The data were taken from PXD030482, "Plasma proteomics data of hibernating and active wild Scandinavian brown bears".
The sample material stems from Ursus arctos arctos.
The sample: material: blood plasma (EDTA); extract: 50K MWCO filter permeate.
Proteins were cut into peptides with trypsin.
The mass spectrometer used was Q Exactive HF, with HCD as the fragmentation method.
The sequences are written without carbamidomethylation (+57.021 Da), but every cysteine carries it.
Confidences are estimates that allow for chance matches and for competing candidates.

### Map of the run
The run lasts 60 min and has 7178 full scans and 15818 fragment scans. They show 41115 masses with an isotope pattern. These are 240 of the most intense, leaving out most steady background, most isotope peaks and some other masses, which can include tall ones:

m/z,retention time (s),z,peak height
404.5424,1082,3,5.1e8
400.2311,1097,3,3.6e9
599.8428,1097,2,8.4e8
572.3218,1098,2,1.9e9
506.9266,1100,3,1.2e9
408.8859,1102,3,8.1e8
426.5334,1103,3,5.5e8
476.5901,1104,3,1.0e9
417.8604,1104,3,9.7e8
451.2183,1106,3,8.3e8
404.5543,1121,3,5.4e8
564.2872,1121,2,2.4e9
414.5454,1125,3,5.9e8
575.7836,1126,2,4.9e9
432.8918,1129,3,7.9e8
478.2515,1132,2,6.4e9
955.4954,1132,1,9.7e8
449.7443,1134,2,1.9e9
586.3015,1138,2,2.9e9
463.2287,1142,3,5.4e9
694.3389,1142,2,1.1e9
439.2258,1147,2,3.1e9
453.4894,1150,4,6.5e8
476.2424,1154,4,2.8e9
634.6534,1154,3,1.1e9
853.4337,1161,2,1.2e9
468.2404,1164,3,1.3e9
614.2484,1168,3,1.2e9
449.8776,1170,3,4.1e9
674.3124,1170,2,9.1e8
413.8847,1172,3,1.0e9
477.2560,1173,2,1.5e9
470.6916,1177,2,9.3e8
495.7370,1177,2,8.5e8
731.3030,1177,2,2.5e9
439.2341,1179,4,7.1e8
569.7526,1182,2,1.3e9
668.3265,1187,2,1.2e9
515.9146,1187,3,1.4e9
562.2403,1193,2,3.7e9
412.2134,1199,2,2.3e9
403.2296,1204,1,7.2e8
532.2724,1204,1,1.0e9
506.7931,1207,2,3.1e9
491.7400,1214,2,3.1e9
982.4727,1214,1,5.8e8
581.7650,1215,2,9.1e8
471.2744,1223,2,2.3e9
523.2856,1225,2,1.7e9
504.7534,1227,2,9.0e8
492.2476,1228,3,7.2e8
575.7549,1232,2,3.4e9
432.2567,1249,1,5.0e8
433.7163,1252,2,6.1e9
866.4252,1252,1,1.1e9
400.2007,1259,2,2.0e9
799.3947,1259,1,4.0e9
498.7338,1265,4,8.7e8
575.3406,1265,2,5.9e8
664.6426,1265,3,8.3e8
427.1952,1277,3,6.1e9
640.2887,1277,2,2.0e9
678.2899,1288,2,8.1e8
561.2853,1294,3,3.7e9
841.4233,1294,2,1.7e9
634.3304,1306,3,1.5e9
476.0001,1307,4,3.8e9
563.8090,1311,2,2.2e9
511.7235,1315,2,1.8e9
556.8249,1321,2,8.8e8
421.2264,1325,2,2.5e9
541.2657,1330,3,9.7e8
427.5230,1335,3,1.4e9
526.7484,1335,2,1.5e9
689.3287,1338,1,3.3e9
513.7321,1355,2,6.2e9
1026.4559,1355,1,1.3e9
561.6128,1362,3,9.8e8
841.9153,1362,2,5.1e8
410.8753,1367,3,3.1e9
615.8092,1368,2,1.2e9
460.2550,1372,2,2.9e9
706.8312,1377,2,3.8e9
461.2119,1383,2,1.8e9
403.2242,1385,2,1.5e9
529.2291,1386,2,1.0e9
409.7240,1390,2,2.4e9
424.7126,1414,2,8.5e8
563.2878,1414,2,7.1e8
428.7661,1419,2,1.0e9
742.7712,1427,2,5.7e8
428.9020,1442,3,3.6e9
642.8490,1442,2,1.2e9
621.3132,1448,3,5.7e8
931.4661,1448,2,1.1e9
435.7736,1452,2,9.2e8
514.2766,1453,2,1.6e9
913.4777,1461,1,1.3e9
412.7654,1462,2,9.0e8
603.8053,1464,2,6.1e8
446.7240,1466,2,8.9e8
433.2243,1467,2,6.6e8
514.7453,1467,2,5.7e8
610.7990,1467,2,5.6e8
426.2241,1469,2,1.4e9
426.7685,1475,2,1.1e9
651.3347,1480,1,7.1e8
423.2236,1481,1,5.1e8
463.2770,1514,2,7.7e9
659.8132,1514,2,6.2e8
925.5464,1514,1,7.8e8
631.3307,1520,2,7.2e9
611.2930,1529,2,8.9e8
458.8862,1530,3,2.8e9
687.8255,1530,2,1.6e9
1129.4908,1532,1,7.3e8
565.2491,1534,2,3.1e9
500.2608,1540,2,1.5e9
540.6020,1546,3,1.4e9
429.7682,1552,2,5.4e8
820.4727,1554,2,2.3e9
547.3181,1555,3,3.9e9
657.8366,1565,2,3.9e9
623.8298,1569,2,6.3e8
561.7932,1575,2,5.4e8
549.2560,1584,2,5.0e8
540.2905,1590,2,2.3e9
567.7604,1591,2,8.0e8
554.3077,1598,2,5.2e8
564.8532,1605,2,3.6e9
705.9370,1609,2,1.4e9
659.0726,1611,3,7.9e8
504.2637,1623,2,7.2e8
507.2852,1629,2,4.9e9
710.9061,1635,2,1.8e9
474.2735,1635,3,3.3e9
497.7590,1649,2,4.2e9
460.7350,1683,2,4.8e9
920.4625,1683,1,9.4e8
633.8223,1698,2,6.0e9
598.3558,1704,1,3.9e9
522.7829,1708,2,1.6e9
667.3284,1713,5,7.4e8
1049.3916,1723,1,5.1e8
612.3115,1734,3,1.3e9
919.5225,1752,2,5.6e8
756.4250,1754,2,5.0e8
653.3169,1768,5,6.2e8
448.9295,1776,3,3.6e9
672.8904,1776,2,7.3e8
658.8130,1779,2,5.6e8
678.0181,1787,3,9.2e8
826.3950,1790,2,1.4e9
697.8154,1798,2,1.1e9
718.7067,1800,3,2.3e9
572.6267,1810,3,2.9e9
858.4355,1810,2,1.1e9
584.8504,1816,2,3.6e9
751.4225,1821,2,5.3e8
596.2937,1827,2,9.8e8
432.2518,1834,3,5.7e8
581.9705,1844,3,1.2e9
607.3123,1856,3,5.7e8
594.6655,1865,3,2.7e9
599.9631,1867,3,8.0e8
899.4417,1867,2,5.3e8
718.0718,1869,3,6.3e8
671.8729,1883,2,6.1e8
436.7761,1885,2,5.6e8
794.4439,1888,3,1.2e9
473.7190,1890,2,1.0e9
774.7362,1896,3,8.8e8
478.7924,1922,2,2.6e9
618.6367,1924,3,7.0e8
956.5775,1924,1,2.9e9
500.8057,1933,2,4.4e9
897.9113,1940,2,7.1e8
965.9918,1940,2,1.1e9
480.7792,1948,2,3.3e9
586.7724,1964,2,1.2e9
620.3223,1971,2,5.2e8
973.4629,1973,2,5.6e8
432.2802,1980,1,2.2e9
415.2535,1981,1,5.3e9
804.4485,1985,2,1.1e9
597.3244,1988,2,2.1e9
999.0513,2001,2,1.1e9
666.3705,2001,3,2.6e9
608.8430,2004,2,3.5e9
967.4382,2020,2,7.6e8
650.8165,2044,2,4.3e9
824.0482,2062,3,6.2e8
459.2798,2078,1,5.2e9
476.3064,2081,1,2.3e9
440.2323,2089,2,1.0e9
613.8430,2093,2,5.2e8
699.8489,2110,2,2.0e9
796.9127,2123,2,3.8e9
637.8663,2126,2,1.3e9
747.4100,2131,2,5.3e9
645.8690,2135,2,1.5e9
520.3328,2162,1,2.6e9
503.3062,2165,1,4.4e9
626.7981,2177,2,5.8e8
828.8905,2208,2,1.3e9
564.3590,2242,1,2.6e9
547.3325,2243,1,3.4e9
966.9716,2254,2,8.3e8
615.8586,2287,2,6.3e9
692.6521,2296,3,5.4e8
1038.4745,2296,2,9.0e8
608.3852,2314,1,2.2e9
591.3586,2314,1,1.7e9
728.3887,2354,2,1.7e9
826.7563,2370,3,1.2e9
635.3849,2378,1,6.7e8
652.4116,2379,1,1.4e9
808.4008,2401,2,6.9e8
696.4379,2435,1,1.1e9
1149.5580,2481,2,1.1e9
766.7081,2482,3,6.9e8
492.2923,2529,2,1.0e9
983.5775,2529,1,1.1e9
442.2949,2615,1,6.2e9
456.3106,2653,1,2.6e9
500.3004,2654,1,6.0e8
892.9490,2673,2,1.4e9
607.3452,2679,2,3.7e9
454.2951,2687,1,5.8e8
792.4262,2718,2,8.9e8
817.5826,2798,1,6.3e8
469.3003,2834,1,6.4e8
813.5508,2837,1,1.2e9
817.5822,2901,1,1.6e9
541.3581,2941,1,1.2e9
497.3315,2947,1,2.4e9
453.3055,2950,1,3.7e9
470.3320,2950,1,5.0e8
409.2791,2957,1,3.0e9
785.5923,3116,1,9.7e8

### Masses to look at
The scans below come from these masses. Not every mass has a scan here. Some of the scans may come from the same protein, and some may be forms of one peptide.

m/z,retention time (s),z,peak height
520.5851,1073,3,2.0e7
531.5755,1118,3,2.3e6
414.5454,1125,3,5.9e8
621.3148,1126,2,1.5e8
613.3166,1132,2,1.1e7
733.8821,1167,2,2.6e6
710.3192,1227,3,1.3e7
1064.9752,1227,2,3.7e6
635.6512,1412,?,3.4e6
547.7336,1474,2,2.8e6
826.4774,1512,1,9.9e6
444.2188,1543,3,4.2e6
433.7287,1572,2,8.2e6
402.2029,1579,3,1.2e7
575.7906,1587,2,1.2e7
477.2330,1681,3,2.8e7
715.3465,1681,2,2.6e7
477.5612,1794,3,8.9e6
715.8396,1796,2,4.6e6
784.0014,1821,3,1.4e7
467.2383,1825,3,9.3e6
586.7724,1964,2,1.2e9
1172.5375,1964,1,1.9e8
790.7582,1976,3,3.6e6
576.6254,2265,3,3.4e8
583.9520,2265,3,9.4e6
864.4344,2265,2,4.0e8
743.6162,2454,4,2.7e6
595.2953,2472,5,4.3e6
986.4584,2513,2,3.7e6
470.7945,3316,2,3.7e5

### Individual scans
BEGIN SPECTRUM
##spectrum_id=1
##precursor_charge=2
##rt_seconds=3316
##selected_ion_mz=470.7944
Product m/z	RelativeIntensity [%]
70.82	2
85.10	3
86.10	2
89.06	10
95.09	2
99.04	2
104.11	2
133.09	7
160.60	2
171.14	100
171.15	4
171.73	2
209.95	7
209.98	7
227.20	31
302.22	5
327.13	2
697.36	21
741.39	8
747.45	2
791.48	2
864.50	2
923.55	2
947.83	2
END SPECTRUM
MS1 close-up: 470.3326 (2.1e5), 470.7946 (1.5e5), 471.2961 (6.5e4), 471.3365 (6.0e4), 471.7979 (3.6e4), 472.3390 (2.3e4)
Peptide matches: unidentified

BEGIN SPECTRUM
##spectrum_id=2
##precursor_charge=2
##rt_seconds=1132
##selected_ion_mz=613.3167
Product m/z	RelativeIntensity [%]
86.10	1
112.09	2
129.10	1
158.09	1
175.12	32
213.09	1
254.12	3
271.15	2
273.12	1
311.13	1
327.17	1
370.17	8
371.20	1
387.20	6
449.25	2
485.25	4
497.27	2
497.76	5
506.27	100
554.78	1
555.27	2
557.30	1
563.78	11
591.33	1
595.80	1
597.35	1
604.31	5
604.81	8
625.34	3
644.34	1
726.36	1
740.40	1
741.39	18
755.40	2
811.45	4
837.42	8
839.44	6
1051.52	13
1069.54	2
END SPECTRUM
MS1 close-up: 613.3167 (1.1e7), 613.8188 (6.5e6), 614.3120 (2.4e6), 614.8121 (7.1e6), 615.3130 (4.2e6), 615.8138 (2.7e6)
Peptide matches:
1. VN[+0.9840]NRPSGIPDR [95%]
Labelled peaks:
* 506.27 = y9(2+)
* 175.12 = y1
* 741.39 = y7
* 1051.52 = b10
* 563.78 = y10(2+)
* 604.81 = precursor-17(2+)
* 370.17 = y3-17
* 839.44 = b8
* 387.20 = y3
* 604.31 = precursor-18(2+)
* 497.76 = y9-17(2+)
* 485.25 = b4
* 271.15 = int(NR)
* 112.09 = immonium R-17
* 449.25 = y8(2+)
* 555.27 = y10-17(2+)
* 497.27 = y9-18(2+)
* 371.20 = y7(2+)
* 726.36 = b7
* 158.09 = y1-17
* 557.30 = y5
* 554.78 = y10-18(2+)
* 213.09 = int(PD)
* 311.13 = b3-18
* 644.34 = y6
* 86.10 = immonium L/I
* 273.12 = y2-17

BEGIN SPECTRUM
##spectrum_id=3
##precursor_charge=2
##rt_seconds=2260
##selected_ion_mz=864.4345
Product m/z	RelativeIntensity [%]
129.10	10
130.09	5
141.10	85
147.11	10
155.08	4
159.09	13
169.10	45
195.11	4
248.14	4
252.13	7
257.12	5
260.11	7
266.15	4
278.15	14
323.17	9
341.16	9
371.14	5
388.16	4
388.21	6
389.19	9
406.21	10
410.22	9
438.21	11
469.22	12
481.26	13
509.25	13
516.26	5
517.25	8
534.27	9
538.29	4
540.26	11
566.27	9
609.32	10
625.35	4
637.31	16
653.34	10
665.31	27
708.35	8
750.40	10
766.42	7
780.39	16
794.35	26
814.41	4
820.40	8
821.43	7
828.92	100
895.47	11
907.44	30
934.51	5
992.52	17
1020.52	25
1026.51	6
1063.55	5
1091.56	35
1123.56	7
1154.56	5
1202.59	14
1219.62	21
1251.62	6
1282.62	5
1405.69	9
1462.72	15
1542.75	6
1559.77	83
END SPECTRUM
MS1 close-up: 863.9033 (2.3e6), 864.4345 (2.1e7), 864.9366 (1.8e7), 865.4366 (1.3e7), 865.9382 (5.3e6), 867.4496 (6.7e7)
Peptide matches:
1. APPGWQALLEMQQMK [99%]
Labelled peaks:
* 828.92 = y14(2+)
* 141.10 = a2
* 1559.77 = y13
* 169.10 = b2
* 1091.56 = y9
* 907.44 = y7
* 665.31 = y5
* 794.35 = y6
* 1020.52 = y8
* 1219.62 = y10
* 637.31 = b6
* 780.39 = y13(2+)
* 1462.72 = y12
* 278.15 = y2
* 1202.59 = y10-17
* 509.25 = b5
* 481.26 = a5
* 159.09 = immonium W
* 469.22 = int(PGWQ)
* 540.26 = int(PGWQA)
* 438.21 = int(PPGW)
* 653.34 = int(PGWQAL)
* 147.11 = y1
* 129.10 = y1-18
* 406.21 = y3
* 609.32 = a6
* 566.27 = int(PPGWQ)
* 1405.69 = y11
* 341.16 = int(PGW)
* 389.19 = y3-17
* 534.27 = y4
* 323.17 = b4
* 517.25 = y4-17
* 820.40 = y14-17(2+)
* 708.35 = b7
* 260.11 = int(MQ)
* 252.13 = int(PPG)
* 821.43 = b8
* 1542.75 = y13-17
* 130.09 = y1-17
* 1063.55 = b10
* 934.51 = b9
* 257.12 = int(QQ)
* 516.26 = y4-18
* 195.11 = int(PP)
* 248.14 = b3-18
* 266.15 = b3
* 155.08 = int(PG)

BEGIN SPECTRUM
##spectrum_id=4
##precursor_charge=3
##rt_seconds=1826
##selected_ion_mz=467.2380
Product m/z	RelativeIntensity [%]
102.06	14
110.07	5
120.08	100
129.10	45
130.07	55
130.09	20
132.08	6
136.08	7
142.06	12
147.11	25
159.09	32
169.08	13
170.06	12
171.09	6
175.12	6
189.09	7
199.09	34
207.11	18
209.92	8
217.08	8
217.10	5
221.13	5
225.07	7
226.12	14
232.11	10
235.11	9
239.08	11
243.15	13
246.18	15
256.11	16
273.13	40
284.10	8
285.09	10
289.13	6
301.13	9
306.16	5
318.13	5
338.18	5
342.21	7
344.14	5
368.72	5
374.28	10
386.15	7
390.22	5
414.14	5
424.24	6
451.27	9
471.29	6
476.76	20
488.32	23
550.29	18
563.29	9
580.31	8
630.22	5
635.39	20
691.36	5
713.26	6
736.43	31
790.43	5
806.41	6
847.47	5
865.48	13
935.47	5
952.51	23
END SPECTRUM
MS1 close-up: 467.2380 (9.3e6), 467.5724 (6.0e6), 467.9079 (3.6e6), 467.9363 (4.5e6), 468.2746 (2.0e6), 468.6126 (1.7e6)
Peptide matches:
1. NWFSETFNKVK [99%]
Labelled peaks:
* 120.08 = immonium F
* 129.10 = y1-18
* 273.13 = a2
* 159.09 = immonium W
* 736.43 = y6
* 147.11 = y1
* 488.32 = y4
* 952.51 = y8
* 476.76 = y8(2+)
* 635.39 = y5
* 130.09 = y1-17
* 207.11 = int(FS-28)
* 550.29 = y9(2+)
* 246.18 = y2
* 102.06 = immonium E
* 865.48 = y7
* 243.15 = int(NK)
* 374.28 = y3
* 235.11 = int(FS)
* 301.13 = b2
* 284.10 = b2-17
* 217.08 = int(SE)
* 189.09 = int(SE-28)
* 342.21 = int(NKV)
* 471.29 = y4-17
* 424.24 = y7-18(2+)
* 368.72 = y6(2+)
* 935.47 = y8-17
* 217.10 = int(FS-18)
* 318.13 = int(SET)
* 390.22 = int(FNK)
* 847.47 = y7-18

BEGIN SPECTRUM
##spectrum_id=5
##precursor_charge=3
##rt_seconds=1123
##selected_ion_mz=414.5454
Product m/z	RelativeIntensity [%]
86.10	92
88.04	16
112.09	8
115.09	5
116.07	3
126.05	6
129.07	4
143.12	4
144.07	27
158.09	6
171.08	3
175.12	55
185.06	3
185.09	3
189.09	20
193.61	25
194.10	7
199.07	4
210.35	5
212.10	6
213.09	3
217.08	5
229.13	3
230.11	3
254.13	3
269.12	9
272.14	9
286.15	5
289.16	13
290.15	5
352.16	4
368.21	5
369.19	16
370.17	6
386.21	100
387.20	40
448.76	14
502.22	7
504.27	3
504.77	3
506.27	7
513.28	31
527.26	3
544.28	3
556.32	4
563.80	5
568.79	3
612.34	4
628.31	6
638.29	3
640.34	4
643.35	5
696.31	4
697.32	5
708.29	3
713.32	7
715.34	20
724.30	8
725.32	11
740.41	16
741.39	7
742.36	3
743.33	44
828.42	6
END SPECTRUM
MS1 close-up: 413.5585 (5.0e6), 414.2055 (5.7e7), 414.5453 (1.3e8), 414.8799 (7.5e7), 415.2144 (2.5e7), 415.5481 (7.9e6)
Peptide matches:
1. DTERPSGIPNR [99%]
Labelled peaks:
* 386.21 = y3
* 86.10 = immonium L/I
* 175.12 = y1
* 743.33 = b7
* 387.20 = int(TER)
* 513.28 = y9(2+)
* 193.61 = y3(2+)
* 715.34 = a7
* 189.09 = a2
* 740.41 = y7
* 88.04 = a1
* 369.19 = y3-17
* 448.76 = y8(2+)
* 289.16 = y2
* 725.32 = b7-18
* 272.14 = y2-17
* 112.09 = immonium R-17
* 502.22 = b4
* 158.09 = y1-17
* 212.10 = int(PN)
* 286.15 = int(ER)
* 217.08 = b2
* 563.80 = y10(2+)
* 368.21 = y3-18
* 643.35 = y6
* 556.32 = y5
* 199.07 = b2-18
* 504.77 = y9-17(2+)
* 504.27 = y9-18(2+)

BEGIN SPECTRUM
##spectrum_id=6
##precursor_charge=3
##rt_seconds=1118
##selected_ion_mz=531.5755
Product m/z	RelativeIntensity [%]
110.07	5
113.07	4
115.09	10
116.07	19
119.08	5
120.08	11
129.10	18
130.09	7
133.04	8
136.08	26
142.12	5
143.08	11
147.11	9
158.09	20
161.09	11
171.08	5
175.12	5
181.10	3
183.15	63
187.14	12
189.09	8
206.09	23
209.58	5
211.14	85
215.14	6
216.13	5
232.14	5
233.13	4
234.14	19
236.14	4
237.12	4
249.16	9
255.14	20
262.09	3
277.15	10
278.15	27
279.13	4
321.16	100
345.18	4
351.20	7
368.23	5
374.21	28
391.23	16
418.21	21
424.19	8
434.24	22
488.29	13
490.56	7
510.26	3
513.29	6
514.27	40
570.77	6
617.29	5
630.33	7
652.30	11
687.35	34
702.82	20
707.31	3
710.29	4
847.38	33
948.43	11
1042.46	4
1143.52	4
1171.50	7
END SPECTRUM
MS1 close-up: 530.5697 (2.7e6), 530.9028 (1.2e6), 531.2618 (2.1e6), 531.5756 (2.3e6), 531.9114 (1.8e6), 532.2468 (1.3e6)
Peptide matches:
1. STTYNRGDSTFESK [90%]
Labelled peaks:
* 136.08 = immonium Y
* 702.82 = y12(2+)
* 234.14 = y2
* 129.10 = y1-18
* 652.30 = y11(2+)
* 161.09 = a2
* 120.08 = immonium F
* 147.11 = y1
* 189.09 = b2
* 130.09 = y1-17
* 570.77 = y10(2+)
* 216.13 = y2-18
* 171.08 = b2-18
* 345.18 = y3-18
* 510.26 = y4

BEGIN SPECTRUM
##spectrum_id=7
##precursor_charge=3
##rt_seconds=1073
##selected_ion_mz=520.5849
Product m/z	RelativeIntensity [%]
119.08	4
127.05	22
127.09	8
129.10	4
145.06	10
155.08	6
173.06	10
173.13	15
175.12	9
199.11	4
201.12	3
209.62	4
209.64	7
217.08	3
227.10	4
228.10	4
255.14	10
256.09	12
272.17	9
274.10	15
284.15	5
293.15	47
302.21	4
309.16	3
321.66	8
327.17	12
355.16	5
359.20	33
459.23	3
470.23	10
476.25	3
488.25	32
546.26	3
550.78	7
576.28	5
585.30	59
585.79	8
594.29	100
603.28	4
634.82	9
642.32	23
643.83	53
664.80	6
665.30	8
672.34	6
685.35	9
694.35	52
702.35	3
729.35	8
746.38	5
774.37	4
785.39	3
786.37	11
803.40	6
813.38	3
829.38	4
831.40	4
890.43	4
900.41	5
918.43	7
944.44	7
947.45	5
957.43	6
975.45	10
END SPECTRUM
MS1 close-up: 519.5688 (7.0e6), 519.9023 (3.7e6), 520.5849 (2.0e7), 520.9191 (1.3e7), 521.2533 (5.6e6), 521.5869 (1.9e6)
Peptide matches:
1. GDTVSRGTGSGPESPR [99%]
Labelled peaks:
* 594.29 = y12(2+)
* 585.30 = y5
* 643.83 = y13(2+)
* 694.35 = y14(2+)
* 293.15 = y5(2+)
* 359.20 = y3
* 488.25 = y4
* 642.32 = y6
* 173.13 = int(TV-28)
* 274.10 = b3
* 256.09 = b3-18
* 786.37 = y8
* 173.06 = b2
* 255.14 = y2-17
* 470.23 = y4-18
* 145.06 = a2
* 975.45 = b11
* 272.17 = y2
* 685.35 = y14-18(2+)
* 175.12 = y1
* 634.82 = y13-18(2+)
* 321.66 = y6(2+)
* 729.35 = y7
* 127.09 = int(GP-28)
* 944.44 = y10
* 918.43 = b10
* 550.78 = y11(2+)
* 155.08 = int(GP)
* 957.43 = b11-18
* 803.40 = a9
* 947.45 = a11
* 746.38 = a8
* 355.16 = b4-18
* 900.41 = b10-18
* 284.15 = y5-18(2+)
* 831.40 = b9
* 227.10 = int(PE)
* 890.43 = a10
* 199.11 = int(PE-28)
* 774.37 = b8
* 813.38 = b9-18
* 217.08 = int(DT)
* 201.12 = int(TV)

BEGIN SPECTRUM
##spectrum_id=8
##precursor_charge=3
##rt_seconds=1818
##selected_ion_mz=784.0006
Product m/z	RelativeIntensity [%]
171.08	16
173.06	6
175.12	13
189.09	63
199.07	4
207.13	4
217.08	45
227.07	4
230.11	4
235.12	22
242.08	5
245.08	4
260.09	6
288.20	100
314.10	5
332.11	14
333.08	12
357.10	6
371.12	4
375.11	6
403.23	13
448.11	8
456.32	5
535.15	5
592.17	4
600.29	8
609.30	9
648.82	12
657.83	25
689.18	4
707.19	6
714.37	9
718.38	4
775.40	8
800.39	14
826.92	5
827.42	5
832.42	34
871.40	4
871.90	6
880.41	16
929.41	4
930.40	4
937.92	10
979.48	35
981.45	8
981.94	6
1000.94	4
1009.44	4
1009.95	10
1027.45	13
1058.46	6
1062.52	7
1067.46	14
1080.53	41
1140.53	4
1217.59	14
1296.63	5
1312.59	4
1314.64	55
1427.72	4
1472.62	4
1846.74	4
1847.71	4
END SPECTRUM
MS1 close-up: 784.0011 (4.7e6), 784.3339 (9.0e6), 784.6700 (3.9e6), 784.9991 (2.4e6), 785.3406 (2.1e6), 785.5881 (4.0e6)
Peptide matches:
1. SEDGSDCGDLPHTFGGSLDDIR [99%]
Labelled peaks:
* 288.20 = y2
* 189.09 = a2
* 1314.64 = y12
* 217.08 = b2
* 1080.53 = y10
* 979.48 = y9
* 832.42 = y8
* 657.83 = y12(2+)
* 235.12 = int(PH)
* 880.41 = y16(2+)
* 332.11 = b3
* 1067.46 = y20(2+)
* 800.39 = y15(2+)
* 1217.59 = y11
* 403.23 = y3
* 175.12 = y1
* 648.82 = y12-18(2+)
* 937.92 = y17(2+)
* 1009.95 = y19(2+)
* 714.37 = y13(2+)
* 609.30 = y11(2+)
* 600.29 = y11-18(2+)
* 775.40 = y7
* 448.11 = int(DCGD)
* 1062.52 = y10-18
* 375.11 = int(DGSD)
* 173.06 = int(DG)
* 260.09 = int(DGS)
* 1058.46 = y20-18(2+)
* 871.90 = y16-17(2+)
* 242.08 = int(DGS-18)
* 314.10 = b3-18
* 1296.63 = y12-18
* 227.07 = int(ED-18)
* 245.08 = int(ED)
* 718.38 = y6
* 199.07 = b2-18
* 1427.72 = y13
* 207.13 = int(PH-28)
* 929.41 = y17-17(2+)
* 871.40 = y16-18(2+)
* 1000.94 = y19-18(2+)
* 371.12 = b4-18

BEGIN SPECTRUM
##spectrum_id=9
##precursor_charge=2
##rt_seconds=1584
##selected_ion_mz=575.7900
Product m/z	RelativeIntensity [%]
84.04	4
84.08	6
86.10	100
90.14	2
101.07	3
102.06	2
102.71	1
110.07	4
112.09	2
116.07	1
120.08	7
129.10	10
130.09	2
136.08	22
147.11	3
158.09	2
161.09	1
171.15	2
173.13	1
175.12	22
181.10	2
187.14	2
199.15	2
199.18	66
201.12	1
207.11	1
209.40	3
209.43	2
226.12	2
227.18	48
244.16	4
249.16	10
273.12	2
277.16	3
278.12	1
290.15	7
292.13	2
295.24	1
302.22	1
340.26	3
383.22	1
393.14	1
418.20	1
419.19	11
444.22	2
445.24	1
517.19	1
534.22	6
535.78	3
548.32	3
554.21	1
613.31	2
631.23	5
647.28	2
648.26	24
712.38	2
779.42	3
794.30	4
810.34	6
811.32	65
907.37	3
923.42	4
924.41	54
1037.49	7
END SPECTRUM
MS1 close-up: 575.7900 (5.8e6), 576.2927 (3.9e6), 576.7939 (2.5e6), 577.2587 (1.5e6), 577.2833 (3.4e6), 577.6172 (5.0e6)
Peptide matches:
1. LLIYNDEN[+0.9840]R [99%]
Labelled peaks:
* 86.10 = immonium L/I
* 199.18 = a2
* 811.32 = y6
* 924.41 = y7
* 227.18 = b2
* 648.26 = y5
* 175.12 = y1
* 136.08 = immonium Y
* 419.19 = y3
* 249.16 = int(IY-28)
* 290.15 = y2
* 1037.49 = y8
* 534.22 = y4
* 631.23 = y5-17
* 84.04 = immonium E-18
* 794.30 = y6-17
* 277.16 = int(IY)
* 340.26 = b3
* 907.37 = y7-17
* 158.09 = y1-17
* 112.09 = immonium R-17
* 102.06 = immonium E
* 273.12 = y2-17
* 278.12 = int(YN)
* 393.14 = int(YND)
* 517.19 = y4-17

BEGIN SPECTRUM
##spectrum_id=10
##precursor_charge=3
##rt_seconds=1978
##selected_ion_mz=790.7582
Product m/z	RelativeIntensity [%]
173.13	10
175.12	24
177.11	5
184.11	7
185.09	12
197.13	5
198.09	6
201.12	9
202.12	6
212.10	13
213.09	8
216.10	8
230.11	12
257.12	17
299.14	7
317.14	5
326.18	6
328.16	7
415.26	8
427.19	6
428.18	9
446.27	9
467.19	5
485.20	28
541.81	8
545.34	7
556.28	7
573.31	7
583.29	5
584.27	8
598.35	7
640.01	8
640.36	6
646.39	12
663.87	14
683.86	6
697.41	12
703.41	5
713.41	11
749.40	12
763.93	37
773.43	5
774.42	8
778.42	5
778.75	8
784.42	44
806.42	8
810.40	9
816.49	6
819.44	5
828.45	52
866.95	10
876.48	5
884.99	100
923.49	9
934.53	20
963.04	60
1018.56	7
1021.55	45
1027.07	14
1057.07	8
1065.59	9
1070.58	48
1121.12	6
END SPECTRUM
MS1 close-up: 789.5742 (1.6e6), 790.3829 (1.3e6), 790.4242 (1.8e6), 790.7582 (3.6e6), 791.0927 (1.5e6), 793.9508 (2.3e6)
Peptide matches:
1. AGQAPVTVIYKDTERPSGIPNR picked at isotope +1 [60%]
Labelled peaks:
* 1021.55 = y18(2+)
* 784.42 = precursor-18(3+)
* 175.12 = y1
* 257.12 = b3
* 923.49 = y16(2+)
* 1057.07 = y19(2+)
* 806.42 = b15-18(2+)
* 328.16 = b4

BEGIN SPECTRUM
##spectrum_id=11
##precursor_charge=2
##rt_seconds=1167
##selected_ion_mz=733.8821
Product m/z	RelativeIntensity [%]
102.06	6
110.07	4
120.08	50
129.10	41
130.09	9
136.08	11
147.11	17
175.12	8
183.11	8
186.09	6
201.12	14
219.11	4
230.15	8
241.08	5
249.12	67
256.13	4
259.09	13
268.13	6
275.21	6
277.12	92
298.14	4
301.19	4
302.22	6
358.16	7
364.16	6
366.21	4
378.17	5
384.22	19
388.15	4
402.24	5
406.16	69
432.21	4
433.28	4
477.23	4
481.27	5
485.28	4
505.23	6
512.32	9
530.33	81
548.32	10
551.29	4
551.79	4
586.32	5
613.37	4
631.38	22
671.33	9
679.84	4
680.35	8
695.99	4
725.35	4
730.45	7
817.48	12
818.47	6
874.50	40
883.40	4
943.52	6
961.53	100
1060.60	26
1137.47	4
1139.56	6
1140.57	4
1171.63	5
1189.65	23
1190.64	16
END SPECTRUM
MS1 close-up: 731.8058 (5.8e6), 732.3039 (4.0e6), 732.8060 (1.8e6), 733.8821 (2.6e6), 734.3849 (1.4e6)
Peptide matches:
1. FEEVSGSVTPGTKK picked at isotope +1 [99%]
Labelled peaks:
* 961.53 = y10
* 277.12 = b2
* 530.33 = y5
* 406.16 = b3
* 249.12 = a2
* 120.08 = immonium F
* 129.10 = y1-18
* 874.50 = y9
* 1060.60 = y11
* 1189.65 = y12
* 631.38 = y6
* 384.22 = int(PGTK)
* 147.11 = y1
* 201.12 = int(VT)
* 259.09 = int(EE)
* 817.48 = y8
* 130.09 = y1-17
* 512.32 = y5-18
* 183.11 = int(VT-18)
* 230.15 = int(TK)
* 730.45 = y7
* 358.16 = int(EEV)
* 102.06 = immonium E
* 505.23 = b4
* 943.52 = y10-18
* 275.21 = y2
* 1171.63 = y12-18
* 586.32 = y12-18(2+)
* 241.08 = int(EE-18)
* 481.27 = y10(2+)
* 378.17 = a3
* 477.23 = a4
* 256.13 = int(TPG)
* 433.28 = y4
* 613.37 = y6-18
* 388.15 = b3-18

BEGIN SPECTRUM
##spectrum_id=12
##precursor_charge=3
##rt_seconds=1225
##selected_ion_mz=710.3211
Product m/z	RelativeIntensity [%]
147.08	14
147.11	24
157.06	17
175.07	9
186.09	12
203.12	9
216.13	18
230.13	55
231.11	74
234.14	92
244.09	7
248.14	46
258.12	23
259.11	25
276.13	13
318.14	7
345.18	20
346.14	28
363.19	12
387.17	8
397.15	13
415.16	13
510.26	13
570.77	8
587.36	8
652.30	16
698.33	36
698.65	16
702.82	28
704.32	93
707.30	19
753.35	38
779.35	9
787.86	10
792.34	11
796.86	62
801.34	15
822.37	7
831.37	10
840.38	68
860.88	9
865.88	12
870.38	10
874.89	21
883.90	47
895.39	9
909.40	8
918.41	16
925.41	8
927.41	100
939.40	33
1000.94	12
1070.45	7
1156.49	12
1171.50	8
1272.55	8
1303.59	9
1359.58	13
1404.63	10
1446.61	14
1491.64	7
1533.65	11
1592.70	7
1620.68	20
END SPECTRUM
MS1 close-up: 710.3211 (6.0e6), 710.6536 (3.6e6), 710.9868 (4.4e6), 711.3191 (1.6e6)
Against scan 6, this peptide measures about 536.24 Da heavier. Shared peaks include that scan's y1, y2, y4, y10(2+), y11(2+) and y12(2+).
Peptide matches:
1. QFSSSSTTYNRGDSTFESK [99%]
Labelled peaks:
* 927.41 = y17(2+)
* 704.32 = precursor-18(3+)
* 234.14 = y2
* 840.38 = y15(2+)
* 796.86 = y14(2+)
* 248.14 = a2
* 753.35 = y13(2+)
* 939.40 = b17-18(2+)
* 346.14 = b3-17
* 702.82 = y12(2+)
* 259.11 = b2-17
* 147.11 = y1
* 258.12 = b2-18
* 874.89 = b16-18(2+)
* 707.30 = b7-18
* 216.13 = y2-18
* 157.06 = int(SS-18)
* 652.30 = y11(2+)
* 918.41 = y17-18(2+)
* 801.34 = b15-18(2+)
* 147.08 = int(SS-28)
* 276.13 = b2
* 510.26 = y4
* 363.19 = y3
* 1000.94 = y18(2+)
* 870.38 = y8
* 831.37 = y15-18(2+)
* 787.86 = y14-18(2+)
* 1404.63 = y12
* 1303.59 = y11
* 175.07 = int(SS)
* 570.77 = y10(2+)

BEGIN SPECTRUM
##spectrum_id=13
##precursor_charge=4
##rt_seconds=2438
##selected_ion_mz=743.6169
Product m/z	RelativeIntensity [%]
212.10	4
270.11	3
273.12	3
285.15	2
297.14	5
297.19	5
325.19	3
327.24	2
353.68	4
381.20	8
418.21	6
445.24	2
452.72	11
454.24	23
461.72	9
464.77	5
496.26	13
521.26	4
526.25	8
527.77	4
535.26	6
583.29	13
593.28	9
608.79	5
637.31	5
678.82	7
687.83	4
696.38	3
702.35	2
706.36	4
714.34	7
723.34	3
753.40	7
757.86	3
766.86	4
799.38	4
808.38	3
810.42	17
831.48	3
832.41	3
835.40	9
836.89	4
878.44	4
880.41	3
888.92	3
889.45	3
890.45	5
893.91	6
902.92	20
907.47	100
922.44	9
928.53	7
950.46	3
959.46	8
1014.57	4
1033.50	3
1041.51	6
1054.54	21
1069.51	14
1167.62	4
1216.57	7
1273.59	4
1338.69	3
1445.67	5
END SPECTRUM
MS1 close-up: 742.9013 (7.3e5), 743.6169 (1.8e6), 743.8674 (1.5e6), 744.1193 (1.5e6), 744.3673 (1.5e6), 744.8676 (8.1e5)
Peptide matches:
1. SRHPDLESFFGTASTGNIFPGGLSPSHR [99%]
Labelled peaks:
* 907.47 = y9
* 454.24 = y9(2+)
* 1054.54 = y10
* 902.92 = b17(2+)
* 810.42 = y8
* 1069.51 = b9
* 496.26 = y4
* 583.29 = y5
* 452.72 = b8-18(2+)
* 922.44 = b8
* 593.28 = b5
* 461.72 = b8(2+)
* 835.40 = b7
* 959.46 = b18(2+)
* 526.25 = b9-18(2+)
* 381.20 = b3
* 753.40 = y7
* 1216.57 = b10
* 678.82 = b12-18(2+)
* 714.34 = b13-18(2+)
* 535.26 = b9(2+)
* 893.91 = b17-18(2+)
* 418.21 = b7(2+)
* 1041.51 = a9
* 608.79 = b10(2+)
* 297.14 = b5(2+)
* 1445.67 = b13
* 890.45 = y9-17
* 637.31 = b11(2+)
* 836.89 = b16-18(2+)
* 212.10 = int(PGG)
* 1273.59 = b11
* 527.77 = y10(2+)
* 766.86 = b14(2+)
* 706.36 = b6
* 1167.62 = y11
* 687.83 = b12(2+)
* 878.44 = y18(2+)
* 353.68 = b6(2+)
* 808.38 = b15-18(2+)
* 696.38 = y6
* 723.34 = b13(2+)
* 757.86 = b14-18(2+)
* 889.45 = y9-18
* 273.12 = int(TGN)
* 1338.69 = y13
* 325.19 = int(PGGL)
* 950.46 = b18-18(2+)
* 445.24 = y9-18(2+)
* 285.15 = int(GNI)

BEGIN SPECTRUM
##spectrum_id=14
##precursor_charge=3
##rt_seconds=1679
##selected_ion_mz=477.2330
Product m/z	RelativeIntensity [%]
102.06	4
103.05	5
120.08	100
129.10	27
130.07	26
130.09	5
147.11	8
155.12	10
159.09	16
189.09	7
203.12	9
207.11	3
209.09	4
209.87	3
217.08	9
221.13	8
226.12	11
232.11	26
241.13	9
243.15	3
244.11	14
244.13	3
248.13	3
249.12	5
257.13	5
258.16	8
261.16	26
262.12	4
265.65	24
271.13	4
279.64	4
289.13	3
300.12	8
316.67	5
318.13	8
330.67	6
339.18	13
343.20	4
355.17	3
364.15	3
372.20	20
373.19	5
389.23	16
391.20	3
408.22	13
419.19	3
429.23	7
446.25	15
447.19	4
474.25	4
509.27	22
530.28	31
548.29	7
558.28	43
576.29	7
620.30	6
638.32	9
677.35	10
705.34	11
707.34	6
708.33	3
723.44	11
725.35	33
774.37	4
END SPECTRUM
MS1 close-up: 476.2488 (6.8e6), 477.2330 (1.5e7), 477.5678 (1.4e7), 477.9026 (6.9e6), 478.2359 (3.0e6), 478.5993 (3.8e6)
Peptide matches:
1. TRNWFSETFNK [99%]
Labelled peaks:
* 120.08 = immonium F
* 558.28 = b4
* 725.35 = y6
* 530.28 = a4
* 129.10 = y1-18
* 261.16 = y2
* 509.27 = y4
* 372.20 = b3
* 159.09 = immonium W
* 408.22 = y3
* 705.34 = b5
* 677.35 = a5
* 638.32 = y5
* 217.08 = int(SE)
* 241.13 = b2-17
* 221.13 = int(TF-28)
* 300.12 = int(SET-18)
* 318.13 = int(SET)
* 147.11 = y1
* 258.16 = b2
* 189.09 = int(SE-28)
* 620.30 = y5-18
* 707.34 = y6-18
* 249.12 = int(TF)
* 130.09 = y1-17
* 102.06 = immonium E
* 774.37 = b6-18
* 262.12 = int(FN)
* 279.64 = b4(2+)
* 271.13 = b4-17(2+)
* 243.15 = y2-18
* 364.15 = int(FSE)
* 391.20 = y3-17
* 355.17 = b3-17

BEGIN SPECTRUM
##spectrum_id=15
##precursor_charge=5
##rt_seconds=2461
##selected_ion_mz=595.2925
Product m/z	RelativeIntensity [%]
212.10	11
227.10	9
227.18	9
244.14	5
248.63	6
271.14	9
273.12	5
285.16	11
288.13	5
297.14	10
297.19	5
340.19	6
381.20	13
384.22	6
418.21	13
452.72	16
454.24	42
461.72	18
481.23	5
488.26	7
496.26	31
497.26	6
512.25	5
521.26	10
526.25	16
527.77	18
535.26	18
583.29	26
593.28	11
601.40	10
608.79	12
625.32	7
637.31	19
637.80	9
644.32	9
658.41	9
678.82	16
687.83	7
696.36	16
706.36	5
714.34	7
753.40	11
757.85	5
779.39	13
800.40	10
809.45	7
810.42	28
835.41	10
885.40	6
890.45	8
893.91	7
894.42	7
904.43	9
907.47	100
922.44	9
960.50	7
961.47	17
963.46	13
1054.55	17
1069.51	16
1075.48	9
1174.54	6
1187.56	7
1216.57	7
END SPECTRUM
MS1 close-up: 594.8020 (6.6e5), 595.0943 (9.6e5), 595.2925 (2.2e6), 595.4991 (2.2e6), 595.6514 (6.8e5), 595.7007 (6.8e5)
Compared with scan 13, this peptide measures about 0.99 Da heavier. Recurring here: that scan's y4, y5, y7, y8, y9, y9(2+), y10 and y10(2+).
Peptide matches:
1. SRHPDLESFFGTASTGN[+0.9840]IFPGGLSPSHR [60%]
2. SRHPDLESFFGTASTGNIFPGGLSPSHR picked at isotope +1 [30%]
Deamidation and a 13C precursor both add about 1 Da.
Labelled peaks (top candidate):
* 907.47 = y9
* 454.24 = y9(2+)
* 496.26 = y4
* 810.42 = y8
* 583.29 = y5
* 637.31 = b11(2+)
* 461.72 = b8(2+)
* 535.26 = b9(2+)
* 527.77 = y10(2+)
* 1054.55 = y10
* 1069.51 = b9
* 678.82 = b12-18(2+)
* 452.72 = b8-18(2+)
* 526.25 = b9-18(2+)
* 381.20 = b3
* 418.21 = b7(2+)
* 608.79 = b10(2+)
* 212.10 = int(PGG)
* 753.40 = y7
* 593.28 = b5
* 835.41 = b7
* 297.14 = b5(2+)
* 922.44 = b8
* 904.43 = b8-18
* 890.45 = y9-17
* 1216.57 = b10
* 687.83 = b12(2+)
* 714.34 = b13-18(2+)
* 248.63 = y4(2+)
* 244.14 = b2
* 288.13 = b5-18(2+)
* 757.85 = b14-18(2+)
* 706.36 = b6

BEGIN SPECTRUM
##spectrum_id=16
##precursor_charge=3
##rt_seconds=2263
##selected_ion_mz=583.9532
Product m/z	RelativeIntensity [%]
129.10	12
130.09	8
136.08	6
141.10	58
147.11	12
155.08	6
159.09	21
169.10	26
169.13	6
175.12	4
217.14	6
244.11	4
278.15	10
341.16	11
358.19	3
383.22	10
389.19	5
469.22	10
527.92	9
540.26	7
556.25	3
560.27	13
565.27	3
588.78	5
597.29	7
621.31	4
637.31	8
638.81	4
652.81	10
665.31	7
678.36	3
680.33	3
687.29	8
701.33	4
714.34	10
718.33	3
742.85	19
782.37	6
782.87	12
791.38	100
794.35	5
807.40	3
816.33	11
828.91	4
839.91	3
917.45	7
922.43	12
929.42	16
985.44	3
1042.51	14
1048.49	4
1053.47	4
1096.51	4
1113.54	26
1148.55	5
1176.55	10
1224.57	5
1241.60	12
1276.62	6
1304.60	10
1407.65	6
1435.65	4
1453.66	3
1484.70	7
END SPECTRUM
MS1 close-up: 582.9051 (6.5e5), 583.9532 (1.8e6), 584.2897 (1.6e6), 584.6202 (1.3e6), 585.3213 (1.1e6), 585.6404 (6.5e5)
Compared with scan 3, this peptide measures about 21.98 Da heavier. Recurring here: scan 3's b2, b6, y1, y2 and y5. Moved by the same mass: scan 3's y6 to 816.33, y7 to 929.42, y8 to 1042.51, y9 to 1113.54, y10 to 1241.60.
Peptide matches:
1. APPGWQALLEMQQMK, carrying a sodium ion in place of a proton (+21.982 Da) at an undetermined site [90%]
Labelled peaks:
* 791.38 = y13(2+)
* 141.10 = a2
* 169.10 = b2
* 1113.54 = y9
* 159.09 = immonium W
* 742.85 = y12(2+)
* 929.42 = y7
* 1042.51 = y8
* 560.27 = y14(3+)
* 1241.60 = y10
* 129.10 = y1-18
* 147.11 = y1
* 782.87 = y13-17(2+)
* 816.33 = y6
* 341.16 = int(PGW)
* 278.15 = y2
* 714.34 = y11(2+)
* 469.22 = int(PGWQ)
* 527.92 = y13(3+)
* 637.31 = b6
* 130.09 = y1-17
* 1484.70 = y12
* 665.31 = y5
* 540.26 = int(PGWQA)
* 155.08 = int(PG)
* 782.37 = y13-18(2+)
* 389.19 = y3-17
* 1224.57 = y10-17
* 1096.51 = y9-17
* 244.11 = int(GW)
* 621.31 = y10(2+)
* 839.91 = y14(2+)

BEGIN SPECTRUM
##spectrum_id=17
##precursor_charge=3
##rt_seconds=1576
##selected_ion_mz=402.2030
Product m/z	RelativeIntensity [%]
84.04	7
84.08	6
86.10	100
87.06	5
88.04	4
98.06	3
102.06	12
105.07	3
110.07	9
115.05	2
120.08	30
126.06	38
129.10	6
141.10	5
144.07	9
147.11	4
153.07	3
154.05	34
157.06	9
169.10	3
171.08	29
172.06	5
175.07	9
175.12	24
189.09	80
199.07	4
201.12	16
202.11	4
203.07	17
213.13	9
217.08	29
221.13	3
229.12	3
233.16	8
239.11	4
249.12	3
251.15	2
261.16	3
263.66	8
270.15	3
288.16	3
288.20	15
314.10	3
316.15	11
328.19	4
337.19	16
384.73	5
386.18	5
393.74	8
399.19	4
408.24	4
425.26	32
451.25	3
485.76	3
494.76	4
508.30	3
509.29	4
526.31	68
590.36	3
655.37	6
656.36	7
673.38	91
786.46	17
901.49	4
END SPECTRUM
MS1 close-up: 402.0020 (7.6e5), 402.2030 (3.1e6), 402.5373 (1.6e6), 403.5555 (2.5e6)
Peptide matches:
1. SESDIFTHLR [99%]
Labelled peaks:
* 86.10 = immonium L/I
* 673.38 = y5
* 189.09 = a2
* 526.31 = y4
* 425.26 = y3
* 120.08 = immonium F
* 217.08 = b2
* 175.12 = y1
* 203.07 = int(SD)
* 786.46 = y6
* 201.12 = int(DI-28)
* 337.19 = y5(2+)
* 288.20 = y2
* 102.06 = immonium E
* 316.15 = int(SDI)
* 110.07 = immonium H
* 175.07 = int(SD-28)
* 213.13 = y3(2+)
* 393.74 = y6(2+)
* 233.16 = int(IF-28)
* 263.66 = y4(2+)
* 84.04 = immonium E-18
* 656.36 = y5-17
* 655.37 = y5-18
* 386.18 = int(FTH)
* 384.73 = y6-18(2+)
* 239.11 = int(TH)
* 494.76 = y8(2+)
* 199.07 = b2-18
* 901.49 = y7
* 509.29 = y4-17
* 408.24 = y3-17
* 88.04 = immonium D
* 328.19 = y5-18(2+)
* 229.12 = int(DI)
* 261.16 = int(IF)
* 508.30 = y4-18
* 451.25 = y7(2+)
* 221.13 = int(FT-28)
* 249.12 = int(FT)
* 485.76 = y8-18(2+)
* 251.15 = int(HL)

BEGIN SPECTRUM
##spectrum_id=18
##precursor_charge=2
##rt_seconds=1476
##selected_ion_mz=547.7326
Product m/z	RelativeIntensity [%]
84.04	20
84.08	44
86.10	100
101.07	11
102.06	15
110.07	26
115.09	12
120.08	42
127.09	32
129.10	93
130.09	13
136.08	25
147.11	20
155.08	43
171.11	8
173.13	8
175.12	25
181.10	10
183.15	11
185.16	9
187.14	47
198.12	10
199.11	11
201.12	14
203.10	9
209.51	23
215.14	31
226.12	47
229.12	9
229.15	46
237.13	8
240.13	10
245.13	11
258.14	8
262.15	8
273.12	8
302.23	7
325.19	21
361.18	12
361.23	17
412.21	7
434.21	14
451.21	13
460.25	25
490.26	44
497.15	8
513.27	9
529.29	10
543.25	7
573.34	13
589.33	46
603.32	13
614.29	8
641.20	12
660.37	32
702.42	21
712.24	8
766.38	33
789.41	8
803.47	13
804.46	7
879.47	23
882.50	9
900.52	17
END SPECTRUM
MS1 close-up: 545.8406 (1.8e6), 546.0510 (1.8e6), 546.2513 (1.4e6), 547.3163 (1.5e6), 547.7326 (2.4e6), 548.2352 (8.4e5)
Peptide matches: not identified

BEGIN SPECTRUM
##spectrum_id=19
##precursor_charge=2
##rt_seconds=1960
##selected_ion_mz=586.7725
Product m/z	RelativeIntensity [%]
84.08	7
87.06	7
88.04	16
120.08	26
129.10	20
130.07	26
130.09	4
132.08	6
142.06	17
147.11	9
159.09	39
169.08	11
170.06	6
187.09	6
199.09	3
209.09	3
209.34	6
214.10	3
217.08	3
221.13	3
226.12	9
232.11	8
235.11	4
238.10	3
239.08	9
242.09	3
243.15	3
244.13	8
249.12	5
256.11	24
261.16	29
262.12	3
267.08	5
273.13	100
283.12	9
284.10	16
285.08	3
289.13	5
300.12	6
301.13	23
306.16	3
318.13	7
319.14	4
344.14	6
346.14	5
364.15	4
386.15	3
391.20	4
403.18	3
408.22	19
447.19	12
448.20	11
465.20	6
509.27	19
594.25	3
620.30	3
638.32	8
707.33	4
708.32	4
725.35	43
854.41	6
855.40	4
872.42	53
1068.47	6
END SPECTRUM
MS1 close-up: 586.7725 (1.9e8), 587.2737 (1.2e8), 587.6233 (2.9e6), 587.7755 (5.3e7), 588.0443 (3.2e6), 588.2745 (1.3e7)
Compared with scan 4, this peptide measures about 227.16 Da lighter. Recurring here: that scan's b2 and y1. Moved by the same mass: scan 4's y4 to 261.16 (y2 here), y5 to 408.22 (y3 here), y6 to 509.27 (y4 here), y7 to 638.32 (y5 here), y8 to 725.35 (y6 here).
Peptide matches:
1. NWFSETFNK [99%]
Labelled peaks:
* 273.13 = a2
* 872.42 = y7
* 725.35 = y6
* 159.09 = immonium W
* 261.16 = y2
* 120.08 = immonium F
* 301.13 = b2
* 129.10 = y1-18
* 509.27 = y4
* 408.22 = y3
* 284.10 = b2-17
* 448.20 = b3
* 147.11 = y1
* 283.12 = b2-18
* 244.13 = y2-17
* 638.32 = y5
* 84.08 = immonium K-17
* 318.13 = int(SET)
* 87.06 = a1
* 854.41 = y7-18
* 300.12 = int(SET-18)
* 465.20 = int(FSET)
* 249.12 = int(TF)
* 346.14 = int(FSE-18)
* 364.15 = int(FSE)
* 707.33 = y6-18
* 855.40 = y7-17
* 130.09 = y1-17
* 235.11 = int(FS)
* 391.20 = y3-17
* 708.32 = y6-17
* 262.12 = int(FN)
* 620.30 = y5-18
* 243.15 = y2-18
* 221.13 = int(TF-28)

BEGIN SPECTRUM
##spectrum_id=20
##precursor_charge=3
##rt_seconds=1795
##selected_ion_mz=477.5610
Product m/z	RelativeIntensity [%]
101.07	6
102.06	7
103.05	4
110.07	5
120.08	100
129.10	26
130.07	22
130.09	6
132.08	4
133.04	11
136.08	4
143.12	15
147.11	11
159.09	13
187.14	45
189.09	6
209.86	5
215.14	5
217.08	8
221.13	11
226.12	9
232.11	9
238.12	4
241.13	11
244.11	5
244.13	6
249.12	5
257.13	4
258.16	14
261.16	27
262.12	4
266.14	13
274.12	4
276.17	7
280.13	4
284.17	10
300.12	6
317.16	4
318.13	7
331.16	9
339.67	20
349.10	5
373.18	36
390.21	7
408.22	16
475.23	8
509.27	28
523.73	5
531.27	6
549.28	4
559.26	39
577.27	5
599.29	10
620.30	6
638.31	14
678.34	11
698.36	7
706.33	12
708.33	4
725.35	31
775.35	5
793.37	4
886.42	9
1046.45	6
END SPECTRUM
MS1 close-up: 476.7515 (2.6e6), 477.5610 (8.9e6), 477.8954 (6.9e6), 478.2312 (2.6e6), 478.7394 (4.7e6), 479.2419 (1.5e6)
Compared with scan 14, this peptide measures about 0.98 Da heavier. Recurring here: scan 14's b2, y1, y2, y3, y4, y5 and y6. Moved by the same mass, divided by the ion's charge: that scan's b3 to 373.18, b4 to 559.26, b4(2+) to 280.13, b5 to 706.33.
Peptide matches:
1. TRN[+0.9840]WFSETFNK [99%]
Labelled peaks:
* 120.08 = immonium F
* 559.26 = b4
* 373.18 = b3
* 725.35 = y6
* 509.27 = y4
* 261.16 = y2
* 129.10 = y1-18
* 408.22 = y3
* 258.16 = b2
* 638.31 = y5
* 159.09 = immonium W
* 706.33 = b5
* 221.13 = int(TF-28)
* 678.34 = a5
* 241.13 = b2-17
* 147.11 = y1
* 217.08 = int(SE)
* 318.13 = int(SET)
* 390.21 = y3-18
* 102.06 = immonium E
* 620.30 = y5-18
* 189.09 = int(SE-28)
* 130.09 = y1-17
* 531.27 = a4
* 244.13 = y2-17
* 300.12 = int(SET-18)
* 249.12 = int(TF)
* 775.35 = b6-18
* 708.33 = y6-17
* 793.37 = b6
* 262.12 = int(FN)
* 280.13 = b4(2+)

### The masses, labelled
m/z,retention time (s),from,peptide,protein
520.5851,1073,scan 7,GDTVSRGTGSGPESPR,Fibrinogen alpha chain (A0A452RFM8)
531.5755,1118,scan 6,STTYNRGDSTFESK,Fibrinogen alpha chain (A0A452RFM8)
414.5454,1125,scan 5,DTERPSGIPNR,Ig-like domain-containing protein (A0A452SXG8)
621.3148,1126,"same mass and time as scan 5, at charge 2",DTERPSGIPNR,Ig-like domain-containing protein (A0A452SXG8)
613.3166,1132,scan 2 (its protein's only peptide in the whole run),VN[+0.9840]NRPSGIPDR,Ig-like domain-containing protein (A0A452QM74) (rests on one peptide)
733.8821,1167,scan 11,FEEVSGSVTPGTKK picked at isotope +1,Fibrinogen alpha chain (A0A452RFM8)
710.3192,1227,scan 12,QFSSSSTTYNRGDSTFESK,Fibrinogen alpha chain (A0A452RFM8)
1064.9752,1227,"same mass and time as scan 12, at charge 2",QFSSSSTTYNRGDSTFESK,Fibrinogen alpha chain (A0A452RFM8)
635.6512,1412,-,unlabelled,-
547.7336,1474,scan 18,unlabelled,-
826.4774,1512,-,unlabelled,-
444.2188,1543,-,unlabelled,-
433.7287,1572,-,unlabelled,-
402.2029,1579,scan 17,SESDIFTHLR,Fibrinogen alpha chain (A0A452RFM8)
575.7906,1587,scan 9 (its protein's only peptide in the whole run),LLIYNDEN[+0.9840]R,Ig-like domain-containing protein (A0A452QJG8) (rests on one peptide)
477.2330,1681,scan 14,TRNWFSETFNK,APOC1
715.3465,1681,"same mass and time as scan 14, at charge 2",TRNWFSETFNK,APOC1
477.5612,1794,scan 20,TRN[+0.9840]WFSETFNK,APOC1
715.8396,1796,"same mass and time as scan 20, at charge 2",TRN[+0.9840]WFSETFNK,APOC1
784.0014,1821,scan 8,SEDGSDCGDLPHTFGGSLDDIR,Fibrinogen alpha chain (A0A452RFM8)
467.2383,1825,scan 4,NWFSETFNKVK,APOC1
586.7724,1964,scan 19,NWFSETFNK,APOC1
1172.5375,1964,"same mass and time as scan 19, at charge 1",NWFSETFNK,APOC1
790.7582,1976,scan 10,AGQAPVTVIYKDTERPSGIPNR picked at isotope +1 (uncertain),"Ig-like domain-containing protein (A0A452SXG8), if the peptide is right"
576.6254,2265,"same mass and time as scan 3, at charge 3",APPGWQALLEMQQMK,Fibrinogen alpha chain (A0A452RFM8)
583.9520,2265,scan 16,APPGWQALLEMQQMK with a sodium ion in place of a proton (+21.982 Da) (unlocalised),Fibrinogen alpha chain (A0A452RFM8)
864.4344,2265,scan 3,APPGWQALLEMQQMK,Fibrinogen alpha chain (A0A452RFM8)
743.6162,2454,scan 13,SRHPDLESFFGTASTGNIFPGGLSPSHR,Fibrinogen alpha chain (A0A452RFM8)
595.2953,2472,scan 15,SRHPDLESFFGTASTGN[+0.9840]IFPGGLSPSHR (uncertain),Fibrinogen alpha chain (A0A452RFM8)
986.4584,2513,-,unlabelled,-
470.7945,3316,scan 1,unlabelled,-

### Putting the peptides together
- Scans 3, 6, 7, 8, 11, 12, 13, 15, 16 and 17: 8 peptides of Fibrinogen alpha chain (A0A452RFM8, Ursus americanus). These scans cover residues 244-258, 272-287, 613-626, 685-734, 745-754 and 770-788 of its 1064 residues.
- Scans 4, 14, 19 and 20: 3 peptides of Apolipoprotein C-I (APOC1, P0DPH6, Ursus maritimus). These scans cover residues 68-80 of its 88 residues.